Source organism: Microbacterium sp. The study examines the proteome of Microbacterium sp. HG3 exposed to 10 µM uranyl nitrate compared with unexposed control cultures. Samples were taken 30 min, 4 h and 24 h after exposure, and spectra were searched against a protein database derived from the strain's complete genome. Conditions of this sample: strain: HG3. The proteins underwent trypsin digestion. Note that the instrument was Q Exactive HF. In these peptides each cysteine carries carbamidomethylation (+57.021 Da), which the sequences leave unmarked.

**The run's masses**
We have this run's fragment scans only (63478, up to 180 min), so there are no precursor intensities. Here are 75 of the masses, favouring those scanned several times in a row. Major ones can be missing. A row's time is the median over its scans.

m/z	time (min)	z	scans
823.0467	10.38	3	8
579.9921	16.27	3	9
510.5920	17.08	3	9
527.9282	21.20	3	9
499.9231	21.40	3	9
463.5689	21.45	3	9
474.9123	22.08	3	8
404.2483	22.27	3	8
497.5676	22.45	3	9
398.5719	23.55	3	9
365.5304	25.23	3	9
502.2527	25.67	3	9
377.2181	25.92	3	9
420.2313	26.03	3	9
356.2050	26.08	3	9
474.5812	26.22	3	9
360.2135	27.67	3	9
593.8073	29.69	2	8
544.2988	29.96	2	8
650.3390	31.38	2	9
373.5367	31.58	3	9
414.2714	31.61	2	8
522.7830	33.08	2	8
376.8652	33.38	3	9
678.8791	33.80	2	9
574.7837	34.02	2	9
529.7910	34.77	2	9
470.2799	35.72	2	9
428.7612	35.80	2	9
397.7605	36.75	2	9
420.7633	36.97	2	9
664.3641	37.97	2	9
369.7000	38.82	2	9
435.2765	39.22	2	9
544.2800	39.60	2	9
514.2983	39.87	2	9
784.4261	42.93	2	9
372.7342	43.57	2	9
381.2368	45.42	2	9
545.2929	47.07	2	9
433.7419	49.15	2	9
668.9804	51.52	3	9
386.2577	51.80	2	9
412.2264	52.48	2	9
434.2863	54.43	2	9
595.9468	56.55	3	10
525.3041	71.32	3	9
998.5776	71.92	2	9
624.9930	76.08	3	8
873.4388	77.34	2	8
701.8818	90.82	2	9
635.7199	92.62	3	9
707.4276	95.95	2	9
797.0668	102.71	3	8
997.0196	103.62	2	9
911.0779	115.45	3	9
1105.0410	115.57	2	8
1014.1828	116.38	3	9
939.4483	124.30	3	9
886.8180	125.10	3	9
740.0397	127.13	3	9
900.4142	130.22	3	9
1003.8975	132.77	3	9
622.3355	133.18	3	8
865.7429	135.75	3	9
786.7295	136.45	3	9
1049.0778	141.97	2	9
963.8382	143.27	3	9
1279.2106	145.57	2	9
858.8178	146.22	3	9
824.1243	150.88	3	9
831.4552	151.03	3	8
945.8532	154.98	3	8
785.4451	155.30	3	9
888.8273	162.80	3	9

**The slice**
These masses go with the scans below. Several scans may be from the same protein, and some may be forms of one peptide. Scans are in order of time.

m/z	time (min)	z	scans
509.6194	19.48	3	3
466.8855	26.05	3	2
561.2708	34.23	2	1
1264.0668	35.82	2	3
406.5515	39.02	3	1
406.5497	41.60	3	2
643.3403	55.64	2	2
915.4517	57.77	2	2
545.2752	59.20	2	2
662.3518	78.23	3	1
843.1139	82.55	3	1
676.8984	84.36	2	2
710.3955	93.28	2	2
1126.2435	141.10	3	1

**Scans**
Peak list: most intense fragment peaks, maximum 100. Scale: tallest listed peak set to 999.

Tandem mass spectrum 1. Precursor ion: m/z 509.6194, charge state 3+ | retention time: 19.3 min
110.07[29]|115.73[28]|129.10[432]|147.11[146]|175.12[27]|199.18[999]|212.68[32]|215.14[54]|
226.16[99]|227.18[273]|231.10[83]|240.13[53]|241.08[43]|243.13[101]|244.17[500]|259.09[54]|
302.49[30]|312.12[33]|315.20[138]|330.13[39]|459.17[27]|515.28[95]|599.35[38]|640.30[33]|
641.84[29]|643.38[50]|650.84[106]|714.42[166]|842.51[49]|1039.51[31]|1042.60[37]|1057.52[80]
Leading candidate: LLEEAEKAKAEAPK, secure, 99%
From: Membrane protein insertase YidC (yidC, A0AAD3ZX60, Microbacterium maritypicum)
Peak annotations:
199.18 → a2
244.17 → y2
129.10 → y1-H2O
227.18 → b2
714.42 → y7
147.11 → y1
315.20 → y3
650.84 → y12^2
243.13 → int(LE)
226.16 → y2-H2O
515.28 → y5
231.10 → int(EE-CO)
215.14 → int(LE-CO)
259.09 → int(EE)
643.38 → y6
842.51 → y8
241.08 → int(EE-H2O)
330.13 → int(EEA)
312.12 → int(EEA-H2O)
641.84 → y12-H2O^2

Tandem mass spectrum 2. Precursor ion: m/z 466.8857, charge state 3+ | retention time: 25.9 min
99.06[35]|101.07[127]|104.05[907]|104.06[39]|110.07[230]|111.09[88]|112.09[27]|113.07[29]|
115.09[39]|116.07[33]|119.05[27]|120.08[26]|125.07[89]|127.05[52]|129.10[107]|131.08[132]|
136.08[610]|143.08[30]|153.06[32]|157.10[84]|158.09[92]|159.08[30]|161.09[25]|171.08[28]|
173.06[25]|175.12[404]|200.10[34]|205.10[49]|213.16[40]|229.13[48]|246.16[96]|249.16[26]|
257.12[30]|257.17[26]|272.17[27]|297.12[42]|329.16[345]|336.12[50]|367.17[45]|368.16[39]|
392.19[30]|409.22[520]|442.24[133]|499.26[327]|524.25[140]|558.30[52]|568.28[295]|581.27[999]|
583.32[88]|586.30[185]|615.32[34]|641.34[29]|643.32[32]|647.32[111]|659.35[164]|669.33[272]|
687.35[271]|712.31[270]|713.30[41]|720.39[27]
Leading candidate: RGDIGSTMGDYAR, secure, 99%
Peak annotations:
581.27 → y5
104.05 → imm M
136.08 → imm Y
409.22 → y3
175.12 → y1
329.16 → b3
499.26 → b5
568.28 → b6-H2O
669.33 → b7-H2O
687.35 → b7
712.31 → y6
586.30 → b6
659.35 → a7
524.25 → y4
442.24 → b4
246.16 → y2
158.09 → y1-NH3
558.30 → a6
336.12 → int(GDY)
229.13 → y2-NH3
99.06 → b2-NH3^2
392.19 → y3-NH3
112.09 → imm R-NH3
173.06 → int(GD)

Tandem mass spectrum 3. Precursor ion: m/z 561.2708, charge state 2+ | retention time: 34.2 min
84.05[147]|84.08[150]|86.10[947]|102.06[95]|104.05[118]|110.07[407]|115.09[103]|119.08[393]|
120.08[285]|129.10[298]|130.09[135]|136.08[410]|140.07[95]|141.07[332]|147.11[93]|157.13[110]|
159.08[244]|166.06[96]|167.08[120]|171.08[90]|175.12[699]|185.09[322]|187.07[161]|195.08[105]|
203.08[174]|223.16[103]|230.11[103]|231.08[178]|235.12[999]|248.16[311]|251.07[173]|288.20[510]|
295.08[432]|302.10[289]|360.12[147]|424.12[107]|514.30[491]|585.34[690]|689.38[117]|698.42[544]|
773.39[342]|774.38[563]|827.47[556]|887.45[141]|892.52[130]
Leading candidate: M[Oxidation]M[Oxidation]EIAPELR, secure, 99%
From: Membrane protein insertase YidC (yidC, A0AAD3ZX60, Microbacterium maritypicum)
Peak annotations:
86.10 → imm L/I
175.12 → y1
585.34 → y5
827.47 → y7
698.42 → y6
288.20 → y2
514.30 → y4
295.08 → b2
231.08 → b2-CH4SO
84.05 → imm E-H2O
360.12 → b3-CH4SO
104.05 → imm M
424.12 → b3
102.06 → imm E

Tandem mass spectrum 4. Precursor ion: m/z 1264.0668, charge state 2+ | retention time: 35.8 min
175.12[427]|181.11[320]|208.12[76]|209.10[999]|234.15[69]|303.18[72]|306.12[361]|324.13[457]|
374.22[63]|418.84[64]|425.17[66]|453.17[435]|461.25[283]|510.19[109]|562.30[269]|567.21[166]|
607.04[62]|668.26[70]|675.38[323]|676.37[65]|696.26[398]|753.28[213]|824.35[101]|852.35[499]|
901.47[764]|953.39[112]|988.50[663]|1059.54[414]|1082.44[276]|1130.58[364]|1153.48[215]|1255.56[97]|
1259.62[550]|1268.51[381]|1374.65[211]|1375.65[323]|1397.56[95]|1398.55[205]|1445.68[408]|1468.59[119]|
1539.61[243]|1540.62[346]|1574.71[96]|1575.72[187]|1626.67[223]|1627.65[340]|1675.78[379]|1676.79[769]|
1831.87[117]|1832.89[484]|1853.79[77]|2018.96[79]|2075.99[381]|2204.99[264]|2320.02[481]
Leading candidate: HADEGGEGVTEADEAASPELTSAQR, secure, 99%
Peak annotations:
209.10 → b2
901.47 → y8
988.50 → y9
1259.62 → y12
852.35 → b9
324.13 → b3
453.17 → b4
175.12 → y1
1059.54 → y10
1445.68 → y14
696.26 → b7
1268.51 → b13
1675.78 → y16
1130.58 → y11
306.12 → b3-H2O
1540.62 → b16+i
1375.65 → y13+i
675.38 → y6
181.11 → a2
461.25 → y4
1082.44 → b11
562.30 → y5
1539.61 → b16
1626.67 → b17
1153.48 → b12
753.28 → b8
1374.65 → y13
567.21 → b6
1468.59 → b15
1831.87 → y18
953.39 → b10
510.19 → b5
824.35 → a9
1255.56 → parent-NH3^2
1574.71 → y15
1397.56 → b14
303.18 → y2
668.26 → a7
374.22 → y3

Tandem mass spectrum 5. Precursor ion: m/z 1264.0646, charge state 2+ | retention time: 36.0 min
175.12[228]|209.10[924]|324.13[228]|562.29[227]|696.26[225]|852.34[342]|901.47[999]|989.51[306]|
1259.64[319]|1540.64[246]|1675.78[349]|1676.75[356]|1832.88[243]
The same precursor as scan 4 and at about the same time. Recurring here: that scan's b2, b3, b7, b9, y1, y5, y8 and y16.
Leading candidate: HADEGGEGVTEADEAASPELTSAQR, probable, 90%
Peak annotations:
901.47 → y8
209.10 → b2
1675.78 → y16
852.34 → b9
175.12 → y1
324.13 → b3
562.29 → y5
696.26 → b7

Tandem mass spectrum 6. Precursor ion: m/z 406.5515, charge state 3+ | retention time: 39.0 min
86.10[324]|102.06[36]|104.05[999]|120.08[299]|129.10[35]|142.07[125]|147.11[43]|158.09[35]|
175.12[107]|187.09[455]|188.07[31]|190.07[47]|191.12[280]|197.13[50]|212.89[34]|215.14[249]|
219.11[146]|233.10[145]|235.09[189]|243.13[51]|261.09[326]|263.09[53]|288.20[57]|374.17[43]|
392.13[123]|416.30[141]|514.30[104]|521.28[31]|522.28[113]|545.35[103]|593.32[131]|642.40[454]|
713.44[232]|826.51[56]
Leading candidate: MMEIAPELRK, secure, 99%
From: Membrane protein insertase YidC (yidC, A0AAD3ZX60, Microbacterium maritypicum)
Peak annotations:
104.05 → imm M
642.40 → y5
261.09 → int(ME)
86.10 → imm L/I
215.14 → int(EI-CO)
713.44 → y6
235.09 → a2
233.10 → int(ME-CO)
416.30 → y3
392.13 → b3
545.35 → y4
826.51 → y7
263.09 → b2
243.13 → int(EI)
374.17 → int(MEI)
147.11 → y1
102.06 → imm E
129.10 → y1-H2O

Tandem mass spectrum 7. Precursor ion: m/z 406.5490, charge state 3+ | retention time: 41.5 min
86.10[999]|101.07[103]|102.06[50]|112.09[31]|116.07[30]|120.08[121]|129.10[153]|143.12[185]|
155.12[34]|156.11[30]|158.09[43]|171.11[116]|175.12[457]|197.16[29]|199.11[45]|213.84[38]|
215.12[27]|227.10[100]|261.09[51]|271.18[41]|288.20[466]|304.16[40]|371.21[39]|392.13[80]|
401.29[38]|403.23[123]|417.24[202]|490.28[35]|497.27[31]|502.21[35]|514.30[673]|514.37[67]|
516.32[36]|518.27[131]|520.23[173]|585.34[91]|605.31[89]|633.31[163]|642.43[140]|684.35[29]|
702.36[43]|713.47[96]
Relative to scan 3, this peptide measures about 96.10 Da heavier. The peaks in common include scan 3's y1, y2, y4 and y5. Shifted by that mass: that scan's b3 to 520.23 (b4 here).
Leading candidate: KMMEIAPELR, probable, 90%
From: Membrane protein insertase YidC (yidC, A0AAD3ZX60, Microbacterium maritypicum)
Peak annotations:
86.10 → imm L/I
514.30 → y4
288.20 → y2
175.12 → y1
417.24 → y3
520.23 → b4
633.31 → b5
227.10 → int(PE)
585.34 → y5
605.31 → a5
261.09 → int(ME)
102.06 → imm E
199.11 → int(PE-CO)
158.09 → y1-NH3
271.18 → y2-NH3
502.21 → b4-H2O
112.09 → imm R-NH3
497.27 → y4-NH3
Probably co-isolated: VRDFPSLVER, 3+, precursor 406.56. Ions: y2 304.16, b3 371.21, y3 403.23, y4 516.32, b4 518.27, b6 702.36

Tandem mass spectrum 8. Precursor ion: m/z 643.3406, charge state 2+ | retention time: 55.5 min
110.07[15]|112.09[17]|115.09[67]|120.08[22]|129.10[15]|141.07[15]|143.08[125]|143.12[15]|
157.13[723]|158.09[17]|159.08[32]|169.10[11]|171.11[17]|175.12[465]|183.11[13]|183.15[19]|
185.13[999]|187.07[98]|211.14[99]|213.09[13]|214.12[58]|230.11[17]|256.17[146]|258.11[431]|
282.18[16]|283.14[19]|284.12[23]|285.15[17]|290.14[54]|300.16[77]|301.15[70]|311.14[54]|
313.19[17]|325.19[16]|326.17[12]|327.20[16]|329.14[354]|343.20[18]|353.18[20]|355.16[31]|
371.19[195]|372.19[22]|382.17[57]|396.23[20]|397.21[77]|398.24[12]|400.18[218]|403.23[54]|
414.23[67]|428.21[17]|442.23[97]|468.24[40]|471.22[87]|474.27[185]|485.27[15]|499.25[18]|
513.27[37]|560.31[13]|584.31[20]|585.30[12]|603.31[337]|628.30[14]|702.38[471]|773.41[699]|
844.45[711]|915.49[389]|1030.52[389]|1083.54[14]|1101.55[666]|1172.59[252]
Leading candidate: IAADAAAVEALDR, secure, 99%
Peak annotations:
185.13 → b2
157.13 → a2
844.45 → y8
773.41 → y7
1101.55 → y11
702.38 → y6
175.12 → y1
258.11 → int(AAD)
915.49 → y9
1030.52 → y10
329.14 → int(AADA)
603.31 → y5
1172.59 → y12
371.19 → b4
474.27 → y4
256.17 → b3
143.08 → int(AA)
187.07 → int(AD)
442.23 → b5
300.16 → int(AVE)
414.23 → a5
115.09 → int(AA-CO)
214.12 → int(AAA)
290.14 → y2
403.23 → y3
513.27 → b6
159.08 → int(AD-CO)
353.18 → b4-H2O
343.20 → a4
313.19 → int(AAAV)
171.11 → int(AV)
158.09 → y1-NH3
112.09 → imm R-NH3
485.27 → a6
143.12 → int(AV-CO)
1083.54 → y11-H2O
585.30 → y5-H2O

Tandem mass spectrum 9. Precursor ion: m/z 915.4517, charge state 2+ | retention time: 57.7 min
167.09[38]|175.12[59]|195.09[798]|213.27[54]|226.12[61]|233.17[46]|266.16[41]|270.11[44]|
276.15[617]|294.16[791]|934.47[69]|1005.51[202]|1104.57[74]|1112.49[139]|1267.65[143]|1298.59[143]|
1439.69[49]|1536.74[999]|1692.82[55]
Leading candidate: HGVPGDYVAGANIAGFER, secure, 99%
Peak annotations:
1536.74 → y15
195.09 → b2
294.16 → b3
276.15 → b3-H2O
1005.51 → y10
1267.65 → y12
1104.57 → y11
934.47 → y9
175.12 → y1
1692.82 → y17
1439.69 → y14
270.11 → int(PGD)
266.16 → a3
167.09 → a2

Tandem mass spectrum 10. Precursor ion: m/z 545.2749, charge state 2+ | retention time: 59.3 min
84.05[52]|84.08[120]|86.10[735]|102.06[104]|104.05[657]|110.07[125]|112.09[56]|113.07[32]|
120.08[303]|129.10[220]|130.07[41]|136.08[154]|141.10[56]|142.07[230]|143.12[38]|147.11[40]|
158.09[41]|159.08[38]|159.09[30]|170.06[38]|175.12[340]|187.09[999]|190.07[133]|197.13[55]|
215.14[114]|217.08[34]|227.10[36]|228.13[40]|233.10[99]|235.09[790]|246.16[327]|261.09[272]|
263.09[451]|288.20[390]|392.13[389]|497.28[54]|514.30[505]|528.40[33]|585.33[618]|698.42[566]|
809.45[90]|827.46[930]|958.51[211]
Against scan 3, the neutral mass is about 31.99 Da lighter. Shared peaks include that scan's y1, y2, y4, y5, y6 and y7. Moved by the same mass: that scan's b2 to 263.09, b3 to 392.13.
Leading candidate: MMEIAPELR, secure, 99%
From: Membrane protein insertase YidC (yidC, A0AAD3ZX60, Microbacterium maritypicum)
Peak annotations:
827.46 → y7
235.09 → a2
86.10 → imm L/I
104.05 → imm M
585.33 → y5
698.42 → y6
514.30 → y4
263.09 → b2
288.20 → y2
392.13 → b3
175.12 → y1
261.09 → int(ME)
102.06 → imm E
233.10 → int(ME-CO)
809.45 → y7-H2O
112.09 → imm R-NH3
497.28 → y4-NH3
84.05 → imm E-H2O
158.09 → y1-NH3
227.10 → int(PE)

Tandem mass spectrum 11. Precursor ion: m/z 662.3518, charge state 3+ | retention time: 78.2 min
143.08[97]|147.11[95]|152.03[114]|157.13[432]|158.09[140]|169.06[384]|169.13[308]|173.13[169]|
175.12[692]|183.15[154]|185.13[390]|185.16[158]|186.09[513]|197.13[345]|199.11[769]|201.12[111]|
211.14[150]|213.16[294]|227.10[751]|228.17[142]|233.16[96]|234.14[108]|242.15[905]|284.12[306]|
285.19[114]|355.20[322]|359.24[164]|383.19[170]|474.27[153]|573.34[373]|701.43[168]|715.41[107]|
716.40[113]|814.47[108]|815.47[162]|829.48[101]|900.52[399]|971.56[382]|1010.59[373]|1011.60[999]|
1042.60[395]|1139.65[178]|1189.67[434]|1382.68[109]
Leading candidate: AAPEGVEAAFAAAQKVDLAR, secure, 99%
Peak annotations:
175.12 → y1
1189.67 → y11
900.52 → y8
1042.60 → y10
971.56 → y9
573.34 → y5
284.12 → int(PEG)
383.19 → int(PEGV)
701.43 → y6
359.24 → y3
474.27 → y4
158.09 → y1-NH3
829.48 → y7
143.08 → b2

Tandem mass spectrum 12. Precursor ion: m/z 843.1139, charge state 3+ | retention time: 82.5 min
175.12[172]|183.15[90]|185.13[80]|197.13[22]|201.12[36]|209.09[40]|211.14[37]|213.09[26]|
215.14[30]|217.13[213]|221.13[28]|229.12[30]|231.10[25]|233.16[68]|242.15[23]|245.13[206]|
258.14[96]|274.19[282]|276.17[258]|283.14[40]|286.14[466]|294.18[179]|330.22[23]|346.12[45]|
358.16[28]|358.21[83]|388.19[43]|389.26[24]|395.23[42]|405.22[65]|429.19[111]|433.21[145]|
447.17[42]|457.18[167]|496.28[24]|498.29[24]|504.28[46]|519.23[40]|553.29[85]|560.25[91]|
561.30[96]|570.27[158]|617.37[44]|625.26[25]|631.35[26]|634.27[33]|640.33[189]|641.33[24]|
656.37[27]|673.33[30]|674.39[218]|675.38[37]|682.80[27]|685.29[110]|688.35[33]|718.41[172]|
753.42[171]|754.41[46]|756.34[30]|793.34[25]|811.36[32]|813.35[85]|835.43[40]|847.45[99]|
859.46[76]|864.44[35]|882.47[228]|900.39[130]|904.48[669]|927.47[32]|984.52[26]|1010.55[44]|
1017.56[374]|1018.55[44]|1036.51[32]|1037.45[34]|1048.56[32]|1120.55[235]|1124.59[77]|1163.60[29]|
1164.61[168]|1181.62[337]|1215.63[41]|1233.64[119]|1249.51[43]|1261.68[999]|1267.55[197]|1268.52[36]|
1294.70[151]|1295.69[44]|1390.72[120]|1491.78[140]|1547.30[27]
Leading candidate: GDIFKITTEDIIGNKEISGTTFK, secure, 99%
Peak annotations:
286.14 → b3
1181.62 → y11
276.17 → y2-H2O
1120.55 → b10
882.47 → y8
674.39 → b6
640.33 → y6
294.18 → y2
753.42 → y7
1164.61 → y11-NH3
1294.70 → y12
433.21 → b4
1233.64 → b11
561.30 → b5
258.14 → a3
553.29 → y5
1124.59 → y10
859.46 → b8-NH3
405.22 → a4
504.28 → int(DIFK)
346.12 → int(TED)
1010.55 → y9
395.23 → y3
1215.63 → b11-H2O
864.44 → y8-H2O
927.47 → y17^2
1163.60 → y11-H2O
358.16 → int(EDI)
656.37 → b6-H2O
496.28 → y4

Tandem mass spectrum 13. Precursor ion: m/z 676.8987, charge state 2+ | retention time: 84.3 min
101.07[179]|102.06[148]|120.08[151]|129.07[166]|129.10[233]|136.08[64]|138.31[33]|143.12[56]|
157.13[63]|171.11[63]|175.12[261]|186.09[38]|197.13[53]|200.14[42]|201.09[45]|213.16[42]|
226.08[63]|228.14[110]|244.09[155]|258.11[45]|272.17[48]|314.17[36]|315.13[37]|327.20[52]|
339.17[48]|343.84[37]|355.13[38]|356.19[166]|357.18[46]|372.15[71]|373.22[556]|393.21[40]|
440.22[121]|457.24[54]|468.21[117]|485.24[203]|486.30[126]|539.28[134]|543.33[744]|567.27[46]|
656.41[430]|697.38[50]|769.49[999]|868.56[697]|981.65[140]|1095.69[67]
Leading candidate: GAENLVLLGIPTR, probable, 85%; else GAENIVLLGIPTR, outside chance, 15%
From: a variant or close relative of Bifunctional protein PyrR (pyrR, A0A147F5K1, Microbacterium testaceum)
Peak annotations, assuming the first:
769.49 → y7
543.33 → y5
868.56 → y8
373.22 → y3
656.41 → y6
175.12 → y1
485.24 → b5
101.07 → a2
356.19 → y3-NH3
129.07 → b2
244.09 → int(EN)
102.06 → imm E
981.65 → y9
486.30 → y4
468.21 → b5-NH3
228.14 → int(NL)
372.15 → b4
1095.69 → y10
226.08 → int(EN-H2O)
171.11 → int(LG)
143.12 → int(LG-CO)
457.24 → a5
327.20 → int(NLV)
697.38 → b7
339.17 → int(ENL-H2O)
567.27 → b6-NH3
357.18 → int(ENL)
258.11 → b3
201.09 → int(AE)
200.14 → int(NL-CO)
213.16 → int(LV)
355.13 → b4-NH3
315.13 → int(AEN)

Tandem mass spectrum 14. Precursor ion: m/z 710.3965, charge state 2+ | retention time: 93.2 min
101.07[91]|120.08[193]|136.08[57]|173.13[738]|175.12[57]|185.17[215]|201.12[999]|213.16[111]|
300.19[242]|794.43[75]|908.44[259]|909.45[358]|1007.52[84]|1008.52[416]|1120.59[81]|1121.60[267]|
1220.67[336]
Leading candidate: TVVLVDDVLFSGR, probable, 90%
From: Bifunctional protein PyrR (pyrR, A0A147F5K1, Microbacterium testaceum)
Peak annotations:
201.12 → b2
173.13 → a2
908.44 → y8
300.19 → b3
185.17 → int(VL-CO)
120.08 → imm F
213.16 → int(VL)
1007.52 → y9
1120.59 → y10
175.12 → y1

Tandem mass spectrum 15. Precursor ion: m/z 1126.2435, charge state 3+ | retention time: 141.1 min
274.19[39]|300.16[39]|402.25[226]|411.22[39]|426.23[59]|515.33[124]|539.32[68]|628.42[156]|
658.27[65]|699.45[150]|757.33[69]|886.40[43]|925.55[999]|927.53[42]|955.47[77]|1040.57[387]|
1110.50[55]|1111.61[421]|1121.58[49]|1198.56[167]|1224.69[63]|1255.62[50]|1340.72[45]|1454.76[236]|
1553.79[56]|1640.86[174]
Leading candidate: NLDDAEVEQLAPLTNLSVDDLADPEALLGAVR, probable, 90%
Peak annotations:
925.55 → y9
1111.61 → y11
1040.57 → y10
1454.76 → y14
402.25 → y4
1640.86 → y16
1198.56 → b11
628.42 → y6
699.45 → y7
515.33 → y5
757.33 → b7
539.32 → int(PLTNL)
658.27 → b6
1224.69 → y12
426.23 → int(PLTN)
1110.50 → b10-NH3
274.19 → y2
300.16 → int(AEV)
411.22 → int(PEAL)

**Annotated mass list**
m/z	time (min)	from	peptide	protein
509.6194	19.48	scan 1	LLEEAEKAKAEAPK	yidC
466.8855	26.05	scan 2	RGDIGSTMGDYAR	-
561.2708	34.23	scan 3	M[Oxidation]M[Oxidation]EIAPELR	yidC
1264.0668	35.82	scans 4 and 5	HADEGGEGVTEADEAASPELTSAQR	-
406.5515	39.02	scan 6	MMEIAPELRK	yidC
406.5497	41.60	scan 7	KMMEIAPELR	yidC
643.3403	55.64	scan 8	IAADAAAVEALDR	-
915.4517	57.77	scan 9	HGVPGDYVAGANIAGFER	-
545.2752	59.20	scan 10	MMEIAPELR	yidC
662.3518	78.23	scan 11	AAPEGVEAAFAAAQKVDLAR	-
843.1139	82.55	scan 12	GDIFKITTEDIIGNKEISGTTFK	-
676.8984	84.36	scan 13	GAENLVLLGIPTR	a variant or close relative of pyrR
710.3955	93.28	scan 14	TVVLVDDVLFSGR	pyrR
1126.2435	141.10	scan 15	NLDDAEVEQLAPLTNLSVDDLADPEALLGAVR	-

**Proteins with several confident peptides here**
- Scans 1, 3, 6, 7 and 10: 4 peptides of Membrane protein insertase YidC (yidC, A0AAD3ZX60, Microbacterium maritypicum). These scans cover residues 87-97 and 326-339 of its 356 residues.
- Scans 13 and 14: 2 peptides of Bifunctional protein PyrR (pyrR, A0A147F5K1, Microbacterium testaceum) or of its close relatives.